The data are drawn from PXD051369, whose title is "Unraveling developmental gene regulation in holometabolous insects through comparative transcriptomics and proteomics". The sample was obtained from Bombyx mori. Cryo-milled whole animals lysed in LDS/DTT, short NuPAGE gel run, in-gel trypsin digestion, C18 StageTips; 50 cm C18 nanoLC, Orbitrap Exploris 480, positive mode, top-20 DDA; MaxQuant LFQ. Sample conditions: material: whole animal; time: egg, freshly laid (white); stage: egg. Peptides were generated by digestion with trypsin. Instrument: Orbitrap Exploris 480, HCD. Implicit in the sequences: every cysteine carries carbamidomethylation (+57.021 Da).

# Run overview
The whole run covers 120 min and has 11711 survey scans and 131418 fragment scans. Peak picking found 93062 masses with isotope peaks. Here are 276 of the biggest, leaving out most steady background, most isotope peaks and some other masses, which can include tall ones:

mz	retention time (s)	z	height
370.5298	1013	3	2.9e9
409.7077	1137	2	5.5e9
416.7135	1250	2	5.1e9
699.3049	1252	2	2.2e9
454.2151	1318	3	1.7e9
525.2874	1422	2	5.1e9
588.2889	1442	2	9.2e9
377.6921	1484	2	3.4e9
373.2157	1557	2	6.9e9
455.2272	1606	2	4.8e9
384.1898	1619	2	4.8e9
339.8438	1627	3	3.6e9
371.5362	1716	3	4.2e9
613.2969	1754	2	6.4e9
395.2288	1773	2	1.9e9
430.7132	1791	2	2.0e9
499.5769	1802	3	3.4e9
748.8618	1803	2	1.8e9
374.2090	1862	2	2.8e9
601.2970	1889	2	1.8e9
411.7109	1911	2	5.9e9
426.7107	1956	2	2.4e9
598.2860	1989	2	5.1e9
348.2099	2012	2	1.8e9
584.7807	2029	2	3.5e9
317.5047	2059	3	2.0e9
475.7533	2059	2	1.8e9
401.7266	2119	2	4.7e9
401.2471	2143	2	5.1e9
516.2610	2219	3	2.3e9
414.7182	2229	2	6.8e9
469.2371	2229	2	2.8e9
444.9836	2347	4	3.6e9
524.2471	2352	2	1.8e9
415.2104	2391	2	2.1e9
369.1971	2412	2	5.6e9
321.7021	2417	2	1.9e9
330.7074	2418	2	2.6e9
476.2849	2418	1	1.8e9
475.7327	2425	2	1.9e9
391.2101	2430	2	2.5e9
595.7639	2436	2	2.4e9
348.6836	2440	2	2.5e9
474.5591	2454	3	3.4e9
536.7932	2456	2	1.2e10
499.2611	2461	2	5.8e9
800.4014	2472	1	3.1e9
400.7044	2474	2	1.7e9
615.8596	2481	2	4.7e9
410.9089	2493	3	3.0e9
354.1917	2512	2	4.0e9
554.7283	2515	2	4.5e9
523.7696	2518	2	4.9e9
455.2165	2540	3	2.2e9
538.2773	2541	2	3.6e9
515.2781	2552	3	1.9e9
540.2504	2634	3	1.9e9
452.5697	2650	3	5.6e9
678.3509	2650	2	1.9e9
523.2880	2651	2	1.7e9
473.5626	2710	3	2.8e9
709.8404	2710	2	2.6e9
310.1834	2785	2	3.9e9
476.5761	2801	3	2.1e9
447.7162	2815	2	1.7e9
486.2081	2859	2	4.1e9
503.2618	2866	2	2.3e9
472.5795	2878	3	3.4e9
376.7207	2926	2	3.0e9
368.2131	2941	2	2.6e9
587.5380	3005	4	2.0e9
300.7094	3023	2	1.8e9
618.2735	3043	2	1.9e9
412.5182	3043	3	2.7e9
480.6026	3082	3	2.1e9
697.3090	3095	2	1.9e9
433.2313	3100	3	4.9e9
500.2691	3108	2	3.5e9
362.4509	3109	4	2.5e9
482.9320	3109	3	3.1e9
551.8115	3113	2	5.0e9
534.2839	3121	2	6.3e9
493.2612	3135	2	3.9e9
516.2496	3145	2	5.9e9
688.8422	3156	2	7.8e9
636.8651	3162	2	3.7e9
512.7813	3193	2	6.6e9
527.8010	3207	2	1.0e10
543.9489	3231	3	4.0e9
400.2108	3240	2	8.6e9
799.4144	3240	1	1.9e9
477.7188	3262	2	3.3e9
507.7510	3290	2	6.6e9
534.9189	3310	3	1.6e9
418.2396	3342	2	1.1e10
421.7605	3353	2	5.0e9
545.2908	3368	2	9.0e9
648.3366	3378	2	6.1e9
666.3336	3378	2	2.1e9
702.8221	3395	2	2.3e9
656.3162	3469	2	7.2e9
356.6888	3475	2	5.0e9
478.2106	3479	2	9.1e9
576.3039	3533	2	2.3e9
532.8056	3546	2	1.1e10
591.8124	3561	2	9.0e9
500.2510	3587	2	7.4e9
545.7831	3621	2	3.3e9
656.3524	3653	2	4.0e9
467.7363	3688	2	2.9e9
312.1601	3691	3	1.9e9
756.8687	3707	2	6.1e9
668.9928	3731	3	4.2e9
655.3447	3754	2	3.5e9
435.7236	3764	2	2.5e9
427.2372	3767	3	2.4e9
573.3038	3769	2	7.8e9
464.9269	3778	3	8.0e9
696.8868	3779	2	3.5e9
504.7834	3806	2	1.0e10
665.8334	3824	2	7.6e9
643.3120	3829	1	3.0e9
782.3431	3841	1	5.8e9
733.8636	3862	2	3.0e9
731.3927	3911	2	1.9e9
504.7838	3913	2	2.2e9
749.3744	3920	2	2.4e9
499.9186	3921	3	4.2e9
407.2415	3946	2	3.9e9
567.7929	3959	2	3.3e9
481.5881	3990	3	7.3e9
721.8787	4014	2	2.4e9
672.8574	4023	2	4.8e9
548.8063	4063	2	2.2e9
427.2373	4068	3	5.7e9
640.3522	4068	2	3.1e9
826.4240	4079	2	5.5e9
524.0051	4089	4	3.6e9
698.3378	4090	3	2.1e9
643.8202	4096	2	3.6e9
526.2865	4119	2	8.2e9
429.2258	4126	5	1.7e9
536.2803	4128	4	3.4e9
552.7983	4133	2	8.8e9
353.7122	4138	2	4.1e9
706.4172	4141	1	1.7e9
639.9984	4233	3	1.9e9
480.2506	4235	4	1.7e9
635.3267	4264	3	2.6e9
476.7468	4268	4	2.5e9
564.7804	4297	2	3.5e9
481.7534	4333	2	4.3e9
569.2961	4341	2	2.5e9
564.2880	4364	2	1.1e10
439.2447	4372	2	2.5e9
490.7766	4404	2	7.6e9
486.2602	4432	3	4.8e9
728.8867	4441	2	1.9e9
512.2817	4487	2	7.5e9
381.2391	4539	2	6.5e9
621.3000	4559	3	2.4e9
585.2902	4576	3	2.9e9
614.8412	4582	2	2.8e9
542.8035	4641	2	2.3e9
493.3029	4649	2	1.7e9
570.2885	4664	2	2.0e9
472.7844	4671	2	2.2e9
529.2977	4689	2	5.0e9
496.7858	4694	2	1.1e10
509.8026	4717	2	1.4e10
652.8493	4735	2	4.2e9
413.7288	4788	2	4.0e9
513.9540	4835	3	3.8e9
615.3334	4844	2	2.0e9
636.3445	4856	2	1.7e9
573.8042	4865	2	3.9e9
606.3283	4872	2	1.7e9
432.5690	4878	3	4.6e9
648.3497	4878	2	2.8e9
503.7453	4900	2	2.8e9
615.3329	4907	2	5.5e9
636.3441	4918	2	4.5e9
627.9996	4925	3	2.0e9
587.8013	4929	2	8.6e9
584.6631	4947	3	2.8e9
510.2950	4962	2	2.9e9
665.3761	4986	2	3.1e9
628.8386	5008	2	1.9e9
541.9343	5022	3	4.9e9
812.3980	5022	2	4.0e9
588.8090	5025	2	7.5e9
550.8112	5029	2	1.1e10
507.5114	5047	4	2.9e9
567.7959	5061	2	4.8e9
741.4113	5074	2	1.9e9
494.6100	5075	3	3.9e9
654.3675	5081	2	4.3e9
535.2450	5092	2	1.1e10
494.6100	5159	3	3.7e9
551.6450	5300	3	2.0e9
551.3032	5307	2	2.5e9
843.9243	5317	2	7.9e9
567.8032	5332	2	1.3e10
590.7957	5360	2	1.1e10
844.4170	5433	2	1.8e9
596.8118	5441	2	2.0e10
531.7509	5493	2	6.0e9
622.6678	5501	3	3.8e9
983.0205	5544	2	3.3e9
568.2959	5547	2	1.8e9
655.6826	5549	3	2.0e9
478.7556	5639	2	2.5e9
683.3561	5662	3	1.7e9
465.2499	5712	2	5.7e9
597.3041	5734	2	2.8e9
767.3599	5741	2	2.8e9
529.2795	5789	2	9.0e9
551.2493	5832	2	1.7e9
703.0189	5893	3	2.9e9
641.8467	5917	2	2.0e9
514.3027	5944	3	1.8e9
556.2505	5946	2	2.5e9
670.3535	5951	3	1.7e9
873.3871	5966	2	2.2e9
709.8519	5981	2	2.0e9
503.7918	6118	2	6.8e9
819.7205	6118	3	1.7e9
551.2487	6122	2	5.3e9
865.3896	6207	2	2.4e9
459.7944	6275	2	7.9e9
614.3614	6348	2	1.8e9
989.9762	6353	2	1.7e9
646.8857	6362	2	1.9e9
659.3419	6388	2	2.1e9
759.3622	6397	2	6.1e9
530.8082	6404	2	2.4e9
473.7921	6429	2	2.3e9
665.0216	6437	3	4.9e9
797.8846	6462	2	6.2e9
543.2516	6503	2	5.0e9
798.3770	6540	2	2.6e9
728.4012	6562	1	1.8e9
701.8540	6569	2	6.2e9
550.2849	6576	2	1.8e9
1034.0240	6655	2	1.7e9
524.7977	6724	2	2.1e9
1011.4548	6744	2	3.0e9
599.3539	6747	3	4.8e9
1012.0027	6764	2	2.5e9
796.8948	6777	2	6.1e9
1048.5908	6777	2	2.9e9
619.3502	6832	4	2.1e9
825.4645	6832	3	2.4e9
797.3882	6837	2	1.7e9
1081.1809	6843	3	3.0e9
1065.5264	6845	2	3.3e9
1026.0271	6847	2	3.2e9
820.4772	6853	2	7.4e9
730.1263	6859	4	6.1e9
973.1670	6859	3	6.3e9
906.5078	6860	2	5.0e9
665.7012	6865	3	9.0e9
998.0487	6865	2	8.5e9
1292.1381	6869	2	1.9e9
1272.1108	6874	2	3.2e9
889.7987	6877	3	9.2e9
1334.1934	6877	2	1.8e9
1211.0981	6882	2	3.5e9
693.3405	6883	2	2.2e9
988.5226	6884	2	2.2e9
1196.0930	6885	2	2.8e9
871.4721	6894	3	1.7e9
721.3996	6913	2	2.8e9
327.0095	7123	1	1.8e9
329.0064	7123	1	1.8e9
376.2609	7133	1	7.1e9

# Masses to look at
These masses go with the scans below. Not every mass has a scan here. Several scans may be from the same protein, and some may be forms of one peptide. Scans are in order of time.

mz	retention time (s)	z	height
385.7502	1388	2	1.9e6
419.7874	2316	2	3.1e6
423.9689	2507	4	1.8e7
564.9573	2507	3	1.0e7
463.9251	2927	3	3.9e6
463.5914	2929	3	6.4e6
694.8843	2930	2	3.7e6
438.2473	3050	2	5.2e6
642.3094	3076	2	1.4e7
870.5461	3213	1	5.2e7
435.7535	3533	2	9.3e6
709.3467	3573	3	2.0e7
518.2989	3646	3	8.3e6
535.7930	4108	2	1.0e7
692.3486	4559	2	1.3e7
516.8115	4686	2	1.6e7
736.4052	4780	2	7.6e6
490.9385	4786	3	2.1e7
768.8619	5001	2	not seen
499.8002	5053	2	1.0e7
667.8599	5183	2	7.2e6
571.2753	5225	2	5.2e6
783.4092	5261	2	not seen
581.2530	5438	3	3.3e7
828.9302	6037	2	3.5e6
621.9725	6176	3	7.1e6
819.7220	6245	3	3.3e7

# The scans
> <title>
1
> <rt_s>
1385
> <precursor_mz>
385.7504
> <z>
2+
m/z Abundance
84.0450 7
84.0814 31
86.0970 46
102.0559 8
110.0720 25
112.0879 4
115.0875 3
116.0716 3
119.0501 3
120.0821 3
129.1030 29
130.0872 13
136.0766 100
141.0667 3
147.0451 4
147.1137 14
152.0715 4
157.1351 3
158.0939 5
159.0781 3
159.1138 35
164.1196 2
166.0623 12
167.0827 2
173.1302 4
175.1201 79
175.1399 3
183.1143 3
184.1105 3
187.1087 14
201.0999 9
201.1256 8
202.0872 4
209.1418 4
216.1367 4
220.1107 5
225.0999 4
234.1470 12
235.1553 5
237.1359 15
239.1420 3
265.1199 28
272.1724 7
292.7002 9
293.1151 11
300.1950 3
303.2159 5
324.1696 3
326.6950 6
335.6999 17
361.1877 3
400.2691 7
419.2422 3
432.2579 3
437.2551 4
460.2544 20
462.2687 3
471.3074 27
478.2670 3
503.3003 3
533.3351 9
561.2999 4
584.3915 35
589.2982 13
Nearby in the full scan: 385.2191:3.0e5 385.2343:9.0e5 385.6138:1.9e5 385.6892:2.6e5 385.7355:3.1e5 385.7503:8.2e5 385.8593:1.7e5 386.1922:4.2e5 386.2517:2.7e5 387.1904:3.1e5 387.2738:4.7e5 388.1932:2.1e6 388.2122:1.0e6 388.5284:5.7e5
Explained peaks: y_1 +R at 175.1201, y_2 +P at 272.1724, y_3 +K at 400.2691, y_4 +A at 471.3074, y_5 +I at 584.3915, y_5++ at 292.7002, b_2 +SV at 187.1087, b_3 +I at 300.1950, y_1-NH3 at 158.0939, a_2 at 159.1138, Imm-K-NH3 at 84.0814, Imm-L/I at 86.0970, Imm-R-NH3 at 112.0879
Best hit: SVIAKPR [0.95]
Source protein: Hemolin (A0A8R2M820)

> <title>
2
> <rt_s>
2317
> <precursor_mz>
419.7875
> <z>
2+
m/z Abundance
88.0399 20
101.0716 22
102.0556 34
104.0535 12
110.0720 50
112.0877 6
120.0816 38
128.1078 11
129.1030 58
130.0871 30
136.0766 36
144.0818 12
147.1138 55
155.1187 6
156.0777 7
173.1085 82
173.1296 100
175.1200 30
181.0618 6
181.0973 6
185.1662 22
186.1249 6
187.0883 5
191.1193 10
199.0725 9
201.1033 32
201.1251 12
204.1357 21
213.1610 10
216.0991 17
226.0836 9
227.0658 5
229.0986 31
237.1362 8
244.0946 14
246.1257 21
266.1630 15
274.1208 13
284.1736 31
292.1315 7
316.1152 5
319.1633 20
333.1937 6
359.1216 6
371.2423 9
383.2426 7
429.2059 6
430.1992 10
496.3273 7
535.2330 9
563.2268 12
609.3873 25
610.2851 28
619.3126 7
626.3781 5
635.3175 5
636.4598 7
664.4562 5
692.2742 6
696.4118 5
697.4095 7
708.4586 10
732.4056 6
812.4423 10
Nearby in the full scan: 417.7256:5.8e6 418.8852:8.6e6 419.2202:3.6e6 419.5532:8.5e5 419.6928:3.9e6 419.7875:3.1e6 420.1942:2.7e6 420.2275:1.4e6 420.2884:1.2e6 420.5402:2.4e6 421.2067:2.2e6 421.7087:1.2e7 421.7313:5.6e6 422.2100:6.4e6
Explained peaks: nothing assigned
Best hit: no reliable match

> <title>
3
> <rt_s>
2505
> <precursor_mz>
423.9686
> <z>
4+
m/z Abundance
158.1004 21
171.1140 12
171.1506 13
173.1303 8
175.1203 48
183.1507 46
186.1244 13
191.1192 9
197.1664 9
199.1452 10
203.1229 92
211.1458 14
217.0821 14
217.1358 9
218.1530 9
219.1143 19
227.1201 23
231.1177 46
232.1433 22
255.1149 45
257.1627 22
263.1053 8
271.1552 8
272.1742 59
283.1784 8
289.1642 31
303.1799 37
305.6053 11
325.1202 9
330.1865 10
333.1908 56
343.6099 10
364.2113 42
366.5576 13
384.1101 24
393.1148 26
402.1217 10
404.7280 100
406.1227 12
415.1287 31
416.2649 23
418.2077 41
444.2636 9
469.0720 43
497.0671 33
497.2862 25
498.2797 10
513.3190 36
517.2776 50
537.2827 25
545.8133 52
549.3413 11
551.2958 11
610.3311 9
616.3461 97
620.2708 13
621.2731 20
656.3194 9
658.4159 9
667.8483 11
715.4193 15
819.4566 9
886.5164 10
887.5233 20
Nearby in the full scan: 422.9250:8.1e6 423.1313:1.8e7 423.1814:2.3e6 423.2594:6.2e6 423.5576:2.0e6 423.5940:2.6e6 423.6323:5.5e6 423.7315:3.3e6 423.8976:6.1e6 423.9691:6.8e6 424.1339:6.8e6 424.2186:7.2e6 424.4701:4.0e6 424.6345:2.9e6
Explained peaks: y_1 +R at 175.1203, y_2 +P at 272.1742, y_7++ at 404.7280, y_9++ +GK at 497.2862, y_10++ +P at 545.8133, y_10+++ at 364.2113, y_11++ +E at 610.3311, y_12++ +D at 667.8483, int(PGK) at 283.1784, int(PGRPE) at 537.2827
Best hit: NPFDEPGKPGRPEPR [0.99]
Source protein: Hemolin (A0A8R2M820)

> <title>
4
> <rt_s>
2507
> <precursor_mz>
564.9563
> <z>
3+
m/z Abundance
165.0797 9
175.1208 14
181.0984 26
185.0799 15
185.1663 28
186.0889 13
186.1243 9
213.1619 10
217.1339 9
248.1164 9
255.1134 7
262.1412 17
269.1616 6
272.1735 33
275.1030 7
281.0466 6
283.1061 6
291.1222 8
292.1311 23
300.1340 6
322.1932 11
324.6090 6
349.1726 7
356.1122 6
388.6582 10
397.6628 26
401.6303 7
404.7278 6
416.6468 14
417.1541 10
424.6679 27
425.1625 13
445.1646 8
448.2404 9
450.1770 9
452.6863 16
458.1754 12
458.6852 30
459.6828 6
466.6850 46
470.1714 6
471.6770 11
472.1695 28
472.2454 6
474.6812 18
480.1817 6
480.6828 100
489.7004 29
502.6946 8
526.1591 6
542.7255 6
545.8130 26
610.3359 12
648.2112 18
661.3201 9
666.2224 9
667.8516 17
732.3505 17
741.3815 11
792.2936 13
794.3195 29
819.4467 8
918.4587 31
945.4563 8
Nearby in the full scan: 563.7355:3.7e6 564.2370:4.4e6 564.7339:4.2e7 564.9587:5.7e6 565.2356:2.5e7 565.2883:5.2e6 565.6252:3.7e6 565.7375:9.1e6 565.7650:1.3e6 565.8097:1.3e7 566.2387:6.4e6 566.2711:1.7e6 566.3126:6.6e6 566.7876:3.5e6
The same neutral mass as scan 3, in a different charge state and at about the same time. The peaks in common include that scan's y_1, y_2, y_7++, y_10++, y_11++ and y_12++.
Explained peaks: y_1 +R at 175.1208, y_2 +P at 272.1735, y_7++ at 404.7278, y_10++ +PGK at 545.8130, y_11++ +E at 610.3359, y_12++ +D at 667.8516, y_13++ +F at 741.3815
Best hit: NPFDEPGKPGRPEPR [0.90]
Source protein: Hemolin (A0A8R2M820)

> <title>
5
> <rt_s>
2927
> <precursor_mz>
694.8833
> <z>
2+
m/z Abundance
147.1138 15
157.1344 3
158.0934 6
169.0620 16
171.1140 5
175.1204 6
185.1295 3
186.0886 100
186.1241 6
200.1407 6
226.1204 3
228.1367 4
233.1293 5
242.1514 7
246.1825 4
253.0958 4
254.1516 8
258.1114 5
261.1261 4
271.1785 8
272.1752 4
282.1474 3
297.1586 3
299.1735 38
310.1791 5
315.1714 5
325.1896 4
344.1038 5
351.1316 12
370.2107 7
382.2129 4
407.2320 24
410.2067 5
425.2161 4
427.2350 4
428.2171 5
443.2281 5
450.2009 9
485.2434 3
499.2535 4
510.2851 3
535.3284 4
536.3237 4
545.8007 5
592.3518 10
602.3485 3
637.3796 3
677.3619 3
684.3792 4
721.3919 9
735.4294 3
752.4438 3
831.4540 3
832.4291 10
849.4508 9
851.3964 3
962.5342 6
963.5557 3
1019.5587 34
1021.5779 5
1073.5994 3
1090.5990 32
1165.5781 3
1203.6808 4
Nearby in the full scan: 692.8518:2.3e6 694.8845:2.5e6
Explained peaks: y_1 +K at 147.1138, y_2 +Y at 310.1791, y_3 +P at 407.2320, y_4 +K at 535.3284, y_5 +G at 592.3518, y_6 +E at 721.3919, y_7 +Q at 849.4508, y_8 +L at 962.5342, y_9 +G at 1019.5587, y_9++ at 510.2851, y_10 +A at 1090.5990, y_10++ at 545.8007, y_11 +I at 1203.6808, y_11++ at 602.3485, b_2 +AN at 186.0886, b_3 +I at 299.1735, b_4 +A at 370.2107, b_5 +G at 427.2350, y_7-NH3 at 832.4291, b_2-NH3 at 169.0620, b_3-NH3 at 282.1474, b_5-NH3 at 410.2067, a_2 at 158.0934, a_3 at 271.1785, int(IA-CO) at 157.1344, int(GL) at 171.1140, int(IA) at 185.1295, int(GK) at 186.1241, int(NI-CO) at 200.1407, int(NI) at 228.1367, int(PY-CO) at 233.1293, int(LQ) at 242.1514, int(QE) at 258.1114, int(PY) at 261.1261, int(GLQE) at 428.2171, int(QEGK) at 443.2281
Best hit: ANIAGLQEGKPYK [0.99]
Source protein: Hemolin (A0A8R2M820)

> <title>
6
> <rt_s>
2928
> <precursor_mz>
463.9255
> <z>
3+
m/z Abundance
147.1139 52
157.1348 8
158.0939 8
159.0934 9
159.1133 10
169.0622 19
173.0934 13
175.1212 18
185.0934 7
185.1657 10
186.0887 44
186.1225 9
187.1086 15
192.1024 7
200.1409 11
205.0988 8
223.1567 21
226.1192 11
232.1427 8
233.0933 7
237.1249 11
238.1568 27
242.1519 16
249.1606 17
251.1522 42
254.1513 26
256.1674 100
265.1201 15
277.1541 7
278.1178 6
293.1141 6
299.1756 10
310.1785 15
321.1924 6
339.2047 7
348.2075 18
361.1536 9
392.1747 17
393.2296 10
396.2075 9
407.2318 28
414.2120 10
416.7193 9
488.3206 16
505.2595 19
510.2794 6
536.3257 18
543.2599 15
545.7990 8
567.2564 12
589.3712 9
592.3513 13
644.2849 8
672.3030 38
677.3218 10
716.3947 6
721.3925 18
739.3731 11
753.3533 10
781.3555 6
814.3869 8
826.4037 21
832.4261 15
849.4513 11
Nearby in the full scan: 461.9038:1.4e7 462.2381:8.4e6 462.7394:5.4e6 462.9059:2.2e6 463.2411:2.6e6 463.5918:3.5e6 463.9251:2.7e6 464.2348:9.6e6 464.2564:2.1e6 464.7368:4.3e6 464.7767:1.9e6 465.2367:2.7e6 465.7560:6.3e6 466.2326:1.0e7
Explained peaks: y_1 +K at 147.1139, y_2 +Y at 310.1785, y_3 +P at 407.2318, y_5 +GK at 592.3513, y_6 +E at 721.3925, y_7 +Q at 849.4513, y_9++ +GL at 510.2794, y_10++ +A at 545.7990, b_2 +AN at 186.0887, b_3 +I at 299.1756, y_7-NH3 at 832.4261, y_7-NH3++ at 416.7193, b_2-NH3 at 169.0622, a_2 at 158.0939, int(IAG) at 242.1519
Best hit: ANIAGLQEGKPYK picked at isotope +1 [0.99]
Source protein: Hemolin (A0A8R2M820)

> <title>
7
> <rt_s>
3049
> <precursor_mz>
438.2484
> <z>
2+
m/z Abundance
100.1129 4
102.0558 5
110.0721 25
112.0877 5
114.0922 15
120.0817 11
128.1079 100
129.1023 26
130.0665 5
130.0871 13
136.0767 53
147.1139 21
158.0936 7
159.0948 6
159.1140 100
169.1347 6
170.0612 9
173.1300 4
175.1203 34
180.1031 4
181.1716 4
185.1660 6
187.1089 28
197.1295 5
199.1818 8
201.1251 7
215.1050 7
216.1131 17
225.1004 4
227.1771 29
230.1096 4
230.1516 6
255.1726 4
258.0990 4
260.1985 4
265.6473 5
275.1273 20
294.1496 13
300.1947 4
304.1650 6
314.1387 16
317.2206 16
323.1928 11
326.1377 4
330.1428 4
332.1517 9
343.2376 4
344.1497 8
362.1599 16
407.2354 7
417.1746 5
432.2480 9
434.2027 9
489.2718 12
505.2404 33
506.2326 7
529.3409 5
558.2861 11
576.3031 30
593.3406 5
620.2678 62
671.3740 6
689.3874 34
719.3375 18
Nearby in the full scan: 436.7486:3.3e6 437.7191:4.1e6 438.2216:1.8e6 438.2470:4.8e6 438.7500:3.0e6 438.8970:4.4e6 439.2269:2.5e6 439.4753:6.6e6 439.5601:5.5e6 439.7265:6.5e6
Explained peaks: y_1 +K at 147.1139, y_2 +L at 260.1985, y_3 +G at 317.2206, y_4 +N(deam) at 432.2480, y_5 +G at 489.2718, y_6 +S at 576.3031, y_7 +L at 689.3874, b_2 +SV at 187.1089, b_3 +L at 300.1947, y_1-H2O at 129.1023, y_1-NH3 at 130.0871, y_7-H2O at 671.3740, a_2 at 159.1140
Best hit: SVLSGN(deam)GLK [0.99]
Source protein: Hemolin (A0A8R2M820)

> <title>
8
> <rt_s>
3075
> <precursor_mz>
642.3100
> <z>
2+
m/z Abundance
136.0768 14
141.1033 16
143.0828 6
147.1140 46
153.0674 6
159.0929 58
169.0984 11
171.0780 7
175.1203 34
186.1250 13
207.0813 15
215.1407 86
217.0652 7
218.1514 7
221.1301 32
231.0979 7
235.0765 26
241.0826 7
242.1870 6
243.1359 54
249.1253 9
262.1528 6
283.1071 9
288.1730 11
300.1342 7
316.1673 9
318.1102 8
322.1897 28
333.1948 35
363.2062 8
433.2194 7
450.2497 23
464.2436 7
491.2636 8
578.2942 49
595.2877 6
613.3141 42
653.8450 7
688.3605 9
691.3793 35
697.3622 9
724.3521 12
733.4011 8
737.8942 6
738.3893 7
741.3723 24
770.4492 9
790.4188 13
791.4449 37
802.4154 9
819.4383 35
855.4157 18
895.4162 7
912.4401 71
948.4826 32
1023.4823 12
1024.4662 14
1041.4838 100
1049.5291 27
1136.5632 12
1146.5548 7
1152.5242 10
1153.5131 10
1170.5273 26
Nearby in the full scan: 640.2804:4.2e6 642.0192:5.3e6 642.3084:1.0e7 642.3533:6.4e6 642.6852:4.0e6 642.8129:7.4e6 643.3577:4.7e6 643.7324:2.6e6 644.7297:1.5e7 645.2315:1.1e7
Explained peaks: y_1 +R at 175.1203, y_2 +F at 322.1897, y_3 +Q at 450.2497, y_4 +Y at 613.3141, y_5 +Q at 741.3723, y_6 +N at 855.4157, y_7 +G at 912.4401, y_8 +E at 1041.4838, y_9 +E at 1170.5273, b_2 +LE at 243.1359, y_3-NH3 at 433.2194, y_5-NH3 at 724.3521, y_7-NH3 at 895.4162, y_9-H2O at 1152.5242, a_2 at 215.1407, int(GNQ) at 300.1342, Imm-Y at 136.0768
Best hit: LEEGNQYQFR [0.99]
Source protein: Hemolin (A0A8R2M820)

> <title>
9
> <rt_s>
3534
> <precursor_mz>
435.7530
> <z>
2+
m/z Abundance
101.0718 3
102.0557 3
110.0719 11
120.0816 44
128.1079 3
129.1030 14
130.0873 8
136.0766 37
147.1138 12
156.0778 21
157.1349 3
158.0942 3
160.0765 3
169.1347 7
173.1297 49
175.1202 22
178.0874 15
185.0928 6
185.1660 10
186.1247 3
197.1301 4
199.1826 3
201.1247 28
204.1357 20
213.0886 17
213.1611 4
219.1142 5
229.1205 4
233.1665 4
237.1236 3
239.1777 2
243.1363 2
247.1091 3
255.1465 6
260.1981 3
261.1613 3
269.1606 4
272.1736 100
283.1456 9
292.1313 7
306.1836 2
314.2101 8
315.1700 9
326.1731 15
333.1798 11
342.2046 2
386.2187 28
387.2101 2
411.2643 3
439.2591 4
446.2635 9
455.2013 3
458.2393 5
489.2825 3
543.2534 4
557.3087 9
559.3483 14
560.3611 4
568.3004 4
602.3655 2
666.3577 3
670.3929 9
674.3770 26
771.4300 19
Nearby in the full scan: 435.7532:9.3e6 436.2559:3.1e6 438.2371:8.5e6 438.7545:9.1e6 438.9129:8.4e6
Explained peaks: y_1 +K at 147.1138, y_2 +G at 204.1357, y_3 +E at 333.1798, y_4 +I at 446.2635, y_5 +L at 559.3483, y_6 +D at 674.3770, y_7 +P at 771.4300, y_7++ at 386.2187, b_2 +VP at 197.1301, y_1-H2O at 129.1030, y_1-NH3 at 130.0873, y_2-H2O at 186.1247, y_3-H2O at 315.1700, a_2 at 169.1347, int(PDL) at 326.1731, int(DLI) at 342.2046, int(PDLI) at 439.2591, int(PDLIE) at 568.3004, Imm-E at 102.0557
Best hit: VPDLIEGK [0.99]
Source protein: Hemolin (A0A8R2M820)
Likely interfering peptide: SLLVADPR, 2+, precursor 435.76. Ions: y_1 at 175.1202, b_2 at 201.1247, y_2 at 272.1736, b_3 at 314.2101, y_4 at 458.2393, y_5 at 557.3087, y_6 at 670.3929

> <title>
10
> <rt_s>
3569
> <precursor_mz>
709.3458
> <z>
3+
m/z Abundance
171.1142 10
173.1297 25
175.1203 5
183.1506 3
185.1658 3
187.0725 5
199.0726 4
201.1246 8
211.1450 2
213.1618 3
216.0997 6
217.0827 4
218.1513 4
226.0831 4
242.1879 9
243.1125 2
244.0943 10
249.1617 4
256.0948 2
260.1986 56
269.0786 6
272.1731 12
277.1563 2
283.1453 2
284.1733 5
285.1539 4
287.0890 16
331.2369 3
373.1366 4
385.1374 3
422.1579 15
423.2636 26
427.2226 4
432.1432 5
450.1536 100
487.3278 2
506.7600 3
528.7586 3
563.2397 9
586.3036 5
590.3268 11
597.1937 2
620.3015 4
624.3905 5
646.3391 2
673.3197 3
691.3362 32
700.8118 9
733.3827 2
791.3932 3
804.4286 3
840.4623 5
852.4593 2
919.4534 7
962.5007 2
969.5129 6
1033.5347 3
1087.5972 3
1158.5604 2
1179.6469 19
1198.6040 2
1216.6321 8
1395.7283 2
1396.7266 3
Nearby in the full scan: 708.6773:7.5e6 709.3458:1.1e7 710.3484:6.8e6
Explained peaks: y_2 +AK at 218.1513, y_3 +L at 331.2369, y_5 +GV at 487.3278, y_6 +H at 624.3905, y_8 +TD at 840.4623, y_9 +E at 969.5129, y_11 +PL at 1179.6469, y_11++ at 590.3268, y_13 +SE at 1395.7283, y_15++ +GE at 791.3932, b_2 +AV at 171.1142, b_3 +N at 285.1539, y_2-NH3 at 201.1246, y_12-NH3++ at 646.3391, y_13 M+1 at 1396.7266
Best hit: AVNEEGESEPLETDHGVLAK picked at isotope +2 [0.98]
Source protein: Hemolin (A0A8R2M820)

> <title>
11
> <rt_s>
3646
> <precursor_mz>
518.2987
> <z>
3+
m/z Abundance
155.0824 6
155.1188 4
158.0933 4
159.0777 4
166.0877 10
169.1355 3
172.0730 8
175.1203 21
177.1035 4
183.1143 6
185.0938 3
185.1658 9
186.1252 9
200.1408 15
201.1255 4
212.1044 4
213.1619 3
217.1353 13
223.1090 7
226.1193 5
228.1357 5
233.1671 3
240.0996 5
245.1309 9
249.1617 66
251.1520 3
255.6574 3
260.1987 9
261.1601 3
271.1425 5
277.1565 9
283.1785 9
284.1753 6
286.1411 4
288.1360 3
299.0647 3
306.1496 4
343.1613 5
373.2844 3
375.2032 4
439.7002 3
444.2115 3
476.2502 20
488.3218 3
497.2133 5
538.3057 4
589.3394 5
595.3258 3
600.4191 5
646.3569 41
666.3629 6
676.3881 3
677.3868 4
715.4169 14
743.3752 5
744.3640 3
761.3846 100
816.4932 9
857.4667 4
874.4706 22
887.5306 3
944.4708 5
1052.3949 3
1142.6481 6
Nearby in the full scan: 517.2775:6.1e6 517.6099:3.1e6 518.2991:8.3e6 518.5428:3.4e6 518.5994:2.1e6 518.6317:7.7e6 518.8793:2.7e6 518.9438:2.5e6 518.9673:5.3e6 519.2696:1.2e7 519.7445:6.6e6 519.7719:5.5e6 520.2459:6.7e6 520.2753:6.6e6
Explained peaks: y_2 +IK at 260.1987, y_3 +L at 373.2844, y_5 +NL at 600.4191, y_7 +TD at 816.4932, y_8 +A at 887.5306, y_11 +PSA at 1142.6481, b_3 +AGP at 226.1193, b_7 at 595.3258, b_8 +A at 666.3629
Best hit: AGPGKPSAATDNLLIK [0.90]
Source protein: Hemolin (A0A8R2M820)
Likely interfering peptide: YLDGLTAER, 2+, precursor 519.27. Ions: y_1 at 175.1203, b_2 at 277.1565, y_3 at 375.2032, y_4 at 476.2502, y_5 at 589.3394, y_6 at 646.3569, y_7 at 761.3846, y_8 at 874.4706

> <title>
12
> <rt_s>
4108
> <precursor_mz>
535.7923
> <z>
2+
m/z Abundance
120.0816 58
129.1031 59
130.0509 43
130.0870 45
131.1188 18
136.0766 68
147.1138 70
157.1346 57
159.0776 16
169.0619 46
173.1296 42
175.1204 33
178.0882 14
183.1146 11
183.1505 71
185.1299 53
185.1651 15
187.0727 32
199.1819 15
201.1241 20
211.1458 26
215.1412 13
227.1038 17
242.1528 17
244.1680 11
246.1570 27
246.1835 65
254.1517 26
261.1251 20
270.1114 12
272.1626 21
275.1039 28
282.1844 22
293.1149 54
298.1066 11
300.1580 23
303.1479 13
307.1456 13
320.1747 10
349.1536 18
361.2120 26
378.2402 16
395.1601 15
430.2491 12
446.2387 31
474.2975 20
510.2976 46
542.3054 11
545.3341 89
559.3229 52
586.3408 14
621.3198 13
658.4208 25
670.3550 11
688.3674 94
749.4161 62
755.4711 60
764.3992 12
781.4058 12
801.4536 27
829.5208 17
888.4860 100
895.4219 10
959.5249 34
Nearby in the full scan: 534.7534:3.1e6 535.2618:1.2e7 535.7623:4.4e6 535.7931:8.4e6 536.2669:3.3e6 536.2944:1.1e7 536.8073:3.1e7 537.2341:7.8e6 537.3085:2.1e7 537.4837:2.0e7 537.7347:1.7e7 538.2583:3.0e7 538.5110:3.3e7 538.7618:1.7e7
Explained peaks: y_1 +K at 147.1138, y_2 +V at 246.1835, y_3 +D at 361.2120, y_4 +L at 474.2975, y_5 +A at 545.3341, y_6 +I at 658.4208, y_7 +P at 755.4711, y_7++ at 378.2402, b_2 +EG at 187.0727, y_1-H2O at 129.1031, y_1-NH3 at 130.0870, b_2-H2O at 169.0619, b_3-H2O at 298.1066, b_4-H2O at 395.1601, a_2 at 159.0776, int(PIA) at 282.1844, int(ALD) at 300.1580, int(PIALD) at 510.2976
Best hit: EGEPIALDVK [0.99]
Source protein: Hemolin (A0A8R2M820)

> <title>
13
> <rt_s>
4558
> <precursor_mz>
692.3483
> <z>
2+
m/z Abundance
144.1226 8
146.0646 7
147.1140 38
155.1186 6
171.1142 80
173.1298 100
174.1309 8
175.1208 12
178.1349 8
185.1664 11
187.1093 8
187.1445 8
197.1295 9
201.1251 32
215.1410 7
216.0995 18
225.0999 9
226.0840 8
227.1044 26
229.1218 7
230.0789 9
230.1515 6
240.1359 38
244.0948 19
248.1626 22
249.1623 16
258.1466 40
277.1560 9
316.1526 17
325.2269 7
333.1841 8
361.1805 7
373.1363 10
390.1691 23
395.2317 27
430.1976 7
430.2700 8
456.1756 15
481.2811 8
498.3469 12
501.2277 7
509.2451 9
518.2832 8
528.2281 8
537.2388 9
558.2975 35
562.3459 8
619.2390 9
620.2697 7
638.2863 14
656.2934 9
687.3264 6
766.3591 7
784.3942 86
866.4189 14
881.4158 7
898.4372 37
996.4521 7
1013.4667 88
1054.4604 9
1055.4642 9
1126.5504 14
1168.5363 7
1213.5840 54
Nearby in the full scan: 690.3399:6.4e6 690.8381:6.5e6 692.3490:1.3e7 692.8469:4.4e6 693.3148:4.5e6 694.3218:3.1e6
Explained peaks: y_1 +K at 147.1140, y_2 +T at 248.1626, y_3 +F at 395.2317, y_4 +Y at 558.2975, y_6 +PE at 784.3942, y_7 +N at 898.4372, y_8 +D at 1013.4667, y_9 +I at 1126.5504, y_10 +S at 1213.5840, b_2 +AV at 171.1142, b_3 +S at 258.1466, y_7-NH3 at 881.4158, b_3-H2O at 240.1359, a_3 at 230.1515, int(SI-CO) at 173.1298, int(VS) at 187.1093, int(SI) at 201.1251, int(PE) at 227.1044, int(ID) at 229.1218, int(DN) at 230.0789, int(SID) at 316.1526, int(PEY) at 390.1691, int(SIDN) at 430.1976, int(DNPE) at 456.1756, int(PEYF) at 537.2388, int(PEYFT) at 638.2863, int(SI-CO) M+1 at 174.1309
Best hit: AVSIDNPEYFTK [0.99]
Source protein: Hemolin (A0A8R2M820)

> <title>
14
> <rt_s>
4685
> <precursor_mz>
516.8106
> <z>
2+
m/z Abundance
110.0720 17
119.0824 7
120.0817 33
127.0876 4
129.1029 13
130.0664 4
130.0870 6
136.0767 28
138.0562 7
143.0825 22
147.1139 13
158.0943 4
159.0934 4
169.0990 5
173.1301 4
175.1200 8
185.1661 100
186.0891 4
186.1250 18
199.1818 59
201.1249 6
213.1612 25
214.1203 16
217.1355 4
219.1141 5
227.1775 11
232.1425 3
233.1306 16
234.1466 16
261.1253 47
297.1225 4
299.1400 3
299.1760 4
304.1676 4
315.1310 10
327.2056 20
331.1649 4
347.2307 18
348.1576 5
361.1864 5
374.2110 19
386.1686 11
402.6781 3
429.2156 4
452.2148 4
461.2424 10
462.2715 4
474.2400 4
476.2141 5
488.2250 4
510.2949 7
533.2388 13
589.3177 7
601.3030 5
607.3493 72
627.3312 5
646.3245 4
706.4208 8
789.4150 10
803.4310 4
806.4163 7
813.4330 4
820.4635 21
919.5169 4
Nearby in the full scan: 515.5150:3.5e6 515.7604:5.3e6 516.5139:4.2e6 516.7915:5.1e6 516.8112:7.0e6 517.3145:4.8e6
Explained peaks: y_1 +K at 147.1139, y_2 +S at 234.1466, y_3 +I at 347.2307, y_4 +Y at 510.2949, y_5 +P at 607.3493, y_6 +V at 706.4208, y_7 +N at 820.4635, b_2 +LV at 213.1612, b_3 +N at 327.2056, y_1-H2O at 129.1029, y_1-NH3 at 130.0870, y_7-NH3 at 803.4310, a_2 at 185.1661, int(IS-CO) at 173.1301, int(VN-CO) at 186.1250, int(IS) at 201.1249, int(VN) at 214.1203, int(PY-CO) at 233.1306, int(PY) at 261.1253, int(PYI) at 374.2110, int(PYIS) at 461.2424, int(NVPY) at 474.2400, Imm-Y at 136.0767
Best hit: LVNVPYISK [0.99]
Source protein: Hemolin (A0A8R2M820)

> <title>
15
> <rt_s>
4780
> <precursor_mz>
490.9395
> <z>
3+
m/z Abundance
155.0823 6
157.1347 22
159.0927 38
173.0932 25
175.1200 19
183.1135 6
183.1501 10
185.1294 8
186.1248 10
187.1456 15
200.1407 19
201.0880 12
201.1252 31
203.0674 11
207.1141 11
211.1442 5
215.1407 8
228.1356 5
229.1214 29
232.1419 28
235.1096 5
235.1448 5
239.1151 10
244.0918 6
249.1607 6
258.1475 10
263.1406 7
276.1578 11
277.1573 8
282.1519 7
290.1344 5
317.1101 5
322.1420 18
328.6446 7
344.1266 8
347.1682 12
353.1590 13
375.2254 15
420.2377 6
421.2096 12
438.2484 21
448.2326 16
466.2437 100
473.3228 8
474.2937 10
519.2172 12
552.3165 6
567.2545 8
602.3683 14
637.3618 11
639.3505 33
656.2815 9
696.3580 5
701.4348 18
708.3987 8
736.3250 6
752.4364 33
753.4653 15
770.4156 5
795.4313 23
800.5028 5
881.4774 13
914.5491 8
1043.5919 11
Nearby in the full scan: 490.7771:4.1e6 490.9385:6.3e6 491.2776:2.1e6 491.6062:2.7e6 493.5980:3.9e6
Explained peaks: y_2 +EK at 276.1578, y_3 +V at 375.2254, y_4 +V at 474.2937, y_5 +Y at 637.3618, y_6 +A at 708.3987, y_7 +S at 795.4313, b_2 +HT at 239.1151, b_4 +GG at 353.1590, b_5 +L at 466.2437, b_6++ +P at 282.1519, y_2-H2O at 258.1475, b_5-H2O at 448.2326, a_5 at 438.2484, int(GGL) at 228.1356, int(SAY) at 322.1420, int(SAYV) at 421.2096
Best hit: HTGGLPLSAYVVEK [0.99]
Source protein: Hemolin (A0A8R2M820)

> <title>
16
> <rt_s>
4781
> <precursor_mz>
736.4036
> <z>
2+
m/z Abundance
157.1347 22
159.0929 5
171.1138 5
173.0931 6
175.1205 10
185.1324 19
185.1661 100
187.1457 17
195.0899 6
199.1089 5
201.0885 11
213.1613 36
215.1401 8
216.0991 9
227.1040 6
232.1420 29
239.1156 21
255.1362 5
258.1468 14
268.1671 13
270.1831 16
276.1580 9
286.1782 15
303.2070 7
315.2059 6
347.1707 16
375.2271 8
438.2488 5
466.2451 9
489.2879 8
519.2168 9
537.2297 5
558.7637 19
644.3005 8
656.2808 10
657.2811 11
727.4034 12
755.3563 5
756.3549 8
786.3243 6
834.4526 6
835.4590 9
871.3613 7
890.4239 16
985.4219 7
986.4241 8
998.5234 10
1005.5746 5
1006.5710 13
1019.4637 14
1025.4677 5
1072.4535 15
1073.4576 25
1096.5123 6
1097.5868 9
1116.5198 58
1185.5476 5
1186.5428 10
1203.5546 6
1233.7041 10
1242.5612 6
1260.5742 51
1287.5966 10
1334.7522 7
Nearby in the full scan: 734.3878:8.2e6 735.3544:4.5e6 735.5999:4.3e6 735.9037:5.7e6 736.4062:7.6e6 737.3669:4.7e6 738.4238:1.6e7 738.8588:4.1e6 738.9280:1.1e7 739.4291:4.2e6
Explained peaks: y_2 +EK at 276.1580, y_3 +V at 375.2271, y_9 at 1005.5746, b_2 +HT at 239.1156, b_5 +GGL at 466.2451, b_9 at 834.4526, y_2-H2O at 258.1468, a_5 at 438.2488, b_9 M+1 at 835.4590, y_9 M+1 at 1006.5710
Best hit: HTGGLPLSAYVVEK picked at isotope +1 [0.65]
Source protein: Hemolin (A0A8R2M820), if the peptide is right

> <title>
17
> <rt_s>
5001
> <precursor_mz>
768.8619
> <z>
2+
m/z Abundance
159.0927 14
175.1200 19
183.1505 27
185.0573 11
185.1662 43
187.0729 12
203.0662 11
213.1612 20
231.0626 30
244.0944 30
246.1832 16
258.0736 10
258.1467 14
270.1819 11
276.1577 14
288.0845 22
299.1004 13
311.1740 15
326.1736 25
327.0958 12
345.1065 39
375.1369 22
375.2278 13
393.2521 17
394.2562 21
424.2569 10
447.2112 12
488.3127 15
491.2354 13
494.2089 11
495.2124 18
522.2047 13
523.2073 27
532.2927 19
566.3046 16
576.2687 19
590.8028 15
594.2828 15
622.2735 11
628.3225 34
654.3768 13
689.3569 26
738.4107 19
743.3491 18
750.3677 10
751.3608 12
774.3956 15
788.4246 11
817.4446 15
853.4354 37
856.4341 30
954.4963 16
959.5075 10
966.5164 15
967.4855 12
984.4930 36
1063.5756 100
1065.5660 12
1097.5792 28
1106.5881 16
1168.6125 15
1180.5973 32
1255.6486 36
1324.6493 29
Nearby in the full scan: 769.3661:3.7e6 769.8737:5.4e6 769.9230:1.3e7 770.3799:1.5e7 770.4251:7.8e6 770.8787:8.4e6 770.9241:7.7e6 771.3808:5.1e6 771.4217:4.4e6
Explained peaks: y_2 +EK at 276.1577, y_3 +V at 375.2278, y_4 +L at 488.3127, y_6 +SY at 738.4107, y_7 +D at 853.4354, y_8 +I at 966.5164, y_9 +P at 1063.5756, y_9++ at 532.2927, b_2 +DD at 231.0626, b_3 +G at 288.0845, b_4 +G at 345.1065, y_2-H2O at 258.1467, b_4-H2O at 327.0958, a_2 at 203.0662, int(GGE) at 244.0944, int(PID) at 326.1736, int(PIDSY) at 576.2687, int(PIDSYL) at 689.3569
Best hit: DDGGEPIDSYLVEK [0.99]
Source protein: Hemolin (A0A8R2M820)

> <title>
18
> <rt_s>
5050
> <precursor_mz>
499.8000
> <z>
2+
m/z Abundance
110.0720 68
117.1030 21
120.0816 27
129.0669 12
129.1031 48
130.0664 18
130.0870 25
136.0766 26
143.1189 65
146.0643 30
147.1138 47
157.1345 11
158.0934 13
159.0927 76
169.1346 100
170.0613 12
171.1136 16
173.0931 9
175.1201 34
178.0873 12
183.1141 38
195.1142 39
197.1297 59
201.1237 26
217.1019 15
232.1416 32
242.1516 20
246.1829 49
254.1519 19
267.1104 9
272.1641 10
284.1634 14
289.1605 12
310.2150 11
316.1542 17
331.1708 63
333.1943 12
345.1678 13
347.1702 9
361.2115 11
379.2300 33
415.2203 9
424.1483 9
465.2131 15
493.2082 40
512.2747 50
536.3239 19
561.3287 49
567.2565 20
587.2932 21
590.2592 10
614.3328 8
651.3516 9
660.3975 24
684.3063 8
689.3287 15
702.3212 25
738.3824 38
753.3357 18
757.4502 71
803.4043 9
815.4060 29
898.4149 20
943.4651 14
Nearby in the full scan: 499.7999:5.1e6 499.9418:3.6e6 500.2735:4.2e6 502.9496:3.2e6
Explained peaks: y_1 +K at 147.1138, y_2 +V at 246.1829, y_3 +D at 361.2115, y_5 +SL at 561.3287, y_6 +V at 660.3975, y_7 +P at 757.4502, y_7++ at 379.2300, b_2 +AG at 129.0669, b_3 +L at 242.1516, y_1-H2O at 129.1031, y_1-NH3 at 130.0870, y_5-H2O++ at 272.1641, int(PVS) at 284.1634, int(LPV) at 310.2150, int(SLD) at 316.1542, int(VSLD) at 415.2203, int(PVSLD) at 512.2747
Best hit: AGLPVSLDVK [0.99]
Source protein: Hemolin (A0A8R2M820)

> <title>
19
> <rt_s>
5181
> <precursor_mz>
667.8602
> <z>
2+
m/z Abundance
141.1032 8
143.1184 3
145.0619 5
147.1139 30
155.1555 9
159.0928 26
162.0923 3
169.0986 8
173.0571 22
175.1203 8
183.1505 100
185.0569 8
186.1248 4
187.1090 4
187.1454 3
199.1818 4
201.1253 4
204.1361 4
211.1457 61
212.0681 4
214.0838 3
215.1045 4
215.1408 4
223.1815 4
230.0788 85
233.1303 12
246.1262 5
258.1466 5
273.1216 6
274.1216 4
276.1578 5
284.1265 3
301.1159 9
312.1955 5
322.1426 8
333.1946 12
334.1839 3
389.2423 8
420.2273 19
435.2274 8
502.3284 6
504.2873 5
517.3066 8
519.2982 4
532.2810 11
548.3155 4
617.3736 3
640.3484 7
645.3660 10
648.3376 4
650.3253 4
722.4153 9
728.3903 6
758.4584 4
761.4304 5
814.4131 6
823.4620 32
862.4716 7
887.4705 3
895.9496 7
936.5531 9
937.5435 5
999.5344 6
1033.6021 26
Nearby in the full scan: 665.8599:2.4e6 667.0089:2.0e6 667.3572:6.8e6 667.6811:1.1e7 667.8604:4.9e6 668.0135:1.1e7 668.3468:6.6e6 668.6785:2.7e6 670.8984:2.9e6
Explained peaks: y_1 +K at 147.1139, y_2 +E at 276.1578, y_3 +I at 389.2423, y_4 +I at 502.3284, y_6 +GY at 722.4153, y_7 +T at 823.4620, y_8 +I at 936.5531, y_9 +P at 1033.6021, y_9++ at 517.3066, b_2 +DG at 173.0571, b_3 +G at 230.0788, b_4 +A at 301.1159, y_2-H2O at 258.1466, b_3-H2O at 212.0681, a_2 at 145.0619, a_4 at 273.1216, int(PIT) at 312.1955, int(TGY) at 322.1426, int(ITGY) at 435.2274, int(PITGY) at 532.2810, int(PITGYI) at 645.3660
Best hit: DGGAPITGYIIEK picked at isotope +1 [0.99]
Source protein: Hemolin (A0A8R2M820)

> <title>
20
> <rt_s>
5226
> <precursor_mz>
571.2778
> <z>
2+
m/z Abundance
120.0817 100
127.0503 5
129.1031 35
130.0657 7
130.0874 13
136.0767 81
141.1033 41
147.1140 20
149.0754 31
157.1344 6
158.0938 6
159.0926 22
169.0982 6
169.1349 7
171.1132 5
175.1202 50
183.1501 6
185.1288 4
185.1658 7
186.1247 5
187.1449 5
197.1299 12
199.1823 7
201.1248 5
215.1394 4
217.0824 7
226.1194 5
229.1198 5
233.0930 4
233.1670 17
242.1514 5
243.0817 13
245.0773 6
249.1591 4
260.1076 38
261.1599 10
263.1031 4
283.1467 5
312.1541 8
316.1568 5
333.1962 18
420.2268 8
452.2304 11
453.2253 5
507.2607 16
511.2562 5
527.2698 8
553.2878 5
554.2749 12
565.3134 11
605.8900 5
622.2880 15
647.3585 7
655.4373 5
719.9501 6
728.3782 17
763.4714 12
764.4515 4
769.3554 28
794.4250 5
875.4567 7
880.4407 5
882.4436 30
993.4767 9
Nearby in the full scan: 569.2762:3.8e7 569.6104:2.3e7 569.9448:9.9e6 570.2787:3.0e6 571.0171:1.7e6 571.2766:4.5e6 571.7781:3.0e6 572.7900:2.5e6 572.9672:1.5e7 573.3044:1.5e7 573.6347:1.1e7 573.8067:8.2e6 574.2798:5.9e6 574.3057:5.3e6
Explained peaks: y_1 +K at 147.1140, y_2 +W at 333.1962, y_3 +S at 420.2268, y_4 +S at 507.2607, y_5 +D at 622.2880, y_6 +F at 769.3554, y_7 +I at 882.4436, b_2 +MQ at 260.1076, y_1-H2O at 129.1031, y_1-NH3 at 130.0874, y_8-NH3 at 993.4767, b_2-NH3 at 243.0817, Imm-F at 120.0817, Imm-W at 159.0926
Best hit: MQIFDSSWK [0.90]
Source protein: Hemolin (A0A8R2M820)

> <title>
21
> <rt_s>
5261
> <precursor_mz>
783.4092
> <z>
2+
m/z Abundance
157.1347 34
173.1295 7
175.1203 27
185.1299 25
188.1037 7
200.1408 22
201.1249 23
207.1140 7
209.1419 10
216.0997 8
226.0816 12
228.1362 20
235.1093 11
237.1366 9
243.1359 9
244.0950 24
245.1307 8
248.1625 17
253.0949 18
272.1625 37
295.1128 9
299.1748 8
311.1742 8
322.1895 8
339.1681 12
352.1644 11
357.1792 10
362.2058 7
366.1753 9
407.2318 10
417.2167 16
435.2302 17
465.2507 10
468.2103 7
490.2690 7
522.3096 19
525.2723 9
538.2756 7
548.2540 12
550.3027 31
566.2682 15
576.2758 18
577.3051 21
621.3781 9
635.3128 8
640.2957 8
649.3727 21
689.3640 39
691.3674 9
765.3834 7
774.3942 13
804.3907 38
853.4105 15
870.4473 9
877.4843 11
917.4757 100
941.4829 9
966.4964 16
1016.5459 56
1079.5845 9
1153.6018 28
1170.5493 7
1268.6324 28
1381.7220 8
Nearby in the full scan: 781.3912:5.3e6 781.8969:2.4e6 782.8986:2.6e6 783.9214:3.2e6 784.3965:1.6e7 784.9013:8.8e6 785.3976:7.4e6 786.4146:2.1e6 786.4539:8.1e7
Explained peaks: y_2 +TK at 248.1625, y_3 +N at 362.2058, y_4 +Y at 525.2723, y_5 +D at 640.2957, y_7 +NV at 853.4105, y_8 +I at 966.4964, y_9 +I at 1079.5845, b_2 +EN at 244.0950, b_3 +L at 357.1792, b_2-H2O at 226.0816, b_3-H2O at 339.1681, b_4-H2O at 468.2103, a_2 at 216.0997, precursor-NH3++ at 774.3942
Best hit: ENLEIINVDYNTK picked at isotope +1 [0.90]
Source protein: Hemolin (A0A8R2M820)

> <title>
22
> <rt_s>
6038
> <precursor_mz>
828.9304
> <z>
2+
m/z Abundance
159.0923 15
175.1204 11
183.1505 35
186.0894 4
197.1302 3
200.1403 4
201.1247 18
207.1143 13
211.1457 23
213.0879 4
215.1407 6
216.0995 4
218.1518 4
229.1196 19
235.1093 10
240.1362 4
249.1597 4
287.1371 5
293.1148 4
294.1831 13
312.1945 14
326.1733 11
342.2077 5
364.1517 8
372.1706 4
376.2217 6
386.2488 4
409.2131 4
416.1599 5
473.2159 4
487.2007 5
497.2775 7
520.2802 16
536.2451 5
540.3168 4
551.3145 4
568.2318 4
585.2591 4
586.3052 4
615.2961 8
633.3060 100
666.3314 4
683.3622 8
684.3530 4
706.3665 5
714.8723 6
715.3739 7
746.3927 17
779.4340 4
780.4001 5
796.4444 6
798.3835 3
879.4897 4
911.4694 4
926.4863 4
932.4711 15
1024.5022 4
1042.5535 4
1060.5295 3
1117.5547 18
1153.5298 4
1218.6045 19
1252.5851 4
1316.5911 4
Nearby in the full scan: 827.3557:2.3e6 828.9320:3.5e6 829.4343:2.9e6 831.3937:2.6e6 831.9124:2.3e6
Explained peaks: y_2 +AK at 218.1518, y_4 +GT at 376.2217, y_6 +PC at 633.3060, y_7 +I at 746.3927, y_8 +W at 932.4711, y_9 +Q at 1060.5295, y_10 +G at 1117.5547, y_11 +T at 1218.6045, y_13++ +PL at 714.8723, b_2 +LD at 229.1196, b_3 +P at 326.1733, b_8 at 911.4694, y_2-H2O at 200.1403, y_6-H2O at 615.2961, y_13-NH3++ at 706.3665, a_2 at 201.1247, int(PL-CO) at 183.1505, int(GQ) at 186.0894, int(LT-H2O) at 197.1302, int(PL) at 211.1457, int(DP) at 213.0879, int(LT) at 215.1407, int(TGQ) at 287.1371, int(PLT-H2O) at 294.1831, int(PLT) at 312.1945, int(GQW) at 372.1706, int(PCGT) at 416.1599, int(TGQW) at 473.2159, int(PCGTA) at 487.2007, int(PLTGQ) at 497.2775, Imm-W at 159.0923, y_13++ M+1 at 715.3739
Best hit: LDPLTGQWIPCGTAK [0.99]
Source protein: Hemolin (A0A8R2M820)

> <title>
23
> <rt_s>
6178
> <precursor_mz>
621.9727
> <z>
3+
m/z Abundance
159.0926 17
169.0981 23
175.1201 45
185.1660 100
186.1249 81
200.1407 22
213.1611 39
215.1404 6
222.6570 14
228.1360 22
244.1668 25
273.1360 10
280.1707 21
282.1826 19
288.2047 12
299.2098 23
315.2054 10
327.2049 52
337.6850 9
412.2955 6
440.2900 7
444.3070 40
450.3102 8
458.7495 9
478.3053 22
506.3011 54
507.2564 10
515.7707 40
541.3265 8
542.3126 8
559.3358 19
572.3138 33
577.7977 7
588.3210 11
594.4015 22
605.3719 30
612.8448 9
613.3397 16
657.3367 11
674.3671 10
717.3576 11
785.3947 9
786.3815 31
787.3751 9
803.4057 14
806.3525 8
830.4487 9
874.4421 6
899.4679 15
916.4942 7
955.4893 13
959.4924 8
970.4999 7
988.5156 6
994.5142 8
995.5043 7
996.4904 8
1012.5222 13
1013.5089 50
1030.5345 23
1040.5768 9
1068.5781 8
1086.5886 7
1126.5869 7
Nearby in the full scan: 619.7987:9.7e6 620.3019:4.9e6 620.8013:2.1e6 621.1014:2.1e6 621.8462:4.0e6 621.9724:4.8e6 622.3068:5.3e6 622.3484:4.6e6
Explained peaks: y_2 +PK at 244.1668, y_3 +A at 315.2054, y_5 +WS at 588.3210, y_6 +E at 717.3576, y_7 +L at 830.4487, y_8 +E at 959.4924, b_6 at 806.3525, a_2 at 273.1360, Imm-W at 159.0926
Best hit: NWDKDFVELEWSAPK [0.90]
Source protein: Hemolin (A0A8R2M820)

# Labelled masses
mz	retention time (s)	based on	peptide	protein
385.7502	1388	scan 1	SVIAKPR	Hemolin (A0A8R2M820)
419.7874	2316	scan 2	unlabelled	-
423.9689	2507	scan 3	NPFDEPGKPGRPEPR	Hemolin (A0A8R2M820)
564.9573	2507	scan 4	NPFDEPGKPGRPEPR	Hemolin (A0A8R2M820)
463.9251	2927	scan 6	ANIAGLQEGKPYK picked at isotope +1	Hemolin (A0A8R2M820)
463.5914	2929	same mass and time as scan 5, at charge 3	ANIAGLQEGKPYK	Hemolin (A0A8R2M820)
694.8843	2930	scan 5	ANIAGLQEGKPYK	Hemolin (A0A8R2M820)
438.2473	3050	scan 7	SVLSGN(deam)GLK	Hemolin (A0A8R2M820)
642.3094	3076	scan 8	LEEGNQYQFR	Hemolin (A0A8R2M820)
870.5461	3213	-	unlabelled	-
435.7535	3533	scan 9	VPDLIEGK	Hemolin (A0A8R2M820)
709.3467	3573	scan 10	AVNEEGESEPLETDHGVLAK picked at isotope +2	Hemolin (A0A8R2M820)
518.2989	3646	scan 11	AGPGKPSAATDNLLIK	Hemolin (A0A8R2M820)
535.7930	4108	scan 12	EGEPIALDVK	Hemolin (A0A8R2M820)
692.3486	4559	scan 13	AVSIDNPEYFTK	Hemolin (A0A8R2M820)
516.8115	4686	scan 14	LVNVPYISK	Hemolin (A0A8R2M820)
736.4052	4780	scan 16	HTGGLPLSAYVVEK picked at isotope +1 (uncertain)	Hemolin (A0A8R2M820), if the peptide is right
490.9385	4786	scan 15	HTGGLPLSAYVVEK	Hemolin (A0A8R2M820)
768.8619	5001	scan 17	DDGGEPIDSYLVEK	Hemolin (A0A8R2M820)
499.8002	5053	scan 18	AGLPVSLDVK	Hemolin (A0A8R2M820)
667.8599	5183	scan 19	DGGAPITGYIIEK picked at isotope +1	Hemolin (A0A8R2M820)
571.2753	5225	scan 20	MQIFDSSWK	Hemolin (A0A8R2M820)
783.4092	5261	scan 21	ENLEIINVDYNTK picked at isotope +1	Hemolin (A0A8R2M820)
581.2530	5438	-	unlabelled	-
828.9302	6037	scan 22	LDPLTGQWIPCGTAK	Hemolin (A0A8R2M820)
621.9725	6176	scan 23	NWDKDFVELEWSAPK	Hemolin (A0A8R2M820)
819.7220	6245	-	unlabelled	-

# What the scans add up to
- Scans 1, 3, 4, 5, 6, 7, 8, 9, 10, 11, 12, 13, 14, 15, 17, 18, 19, 20, 21, 22 and 23: 19 peptides of Hemolin (A0A8R2M820). These scans cover residues 4218-4226, 4280-4293, 4331-4350, 4420-4429, 4471-4480, 4502-4514, 4591-4605, 4609-4621, 4646-4675, 4742-4748, 5007-5014, 5026-5041, 5267-5279, 5357-5366, 5383-5400, 5463-5476 and 5686-5697 of its 9878 residues. Scan 16 may belong here too.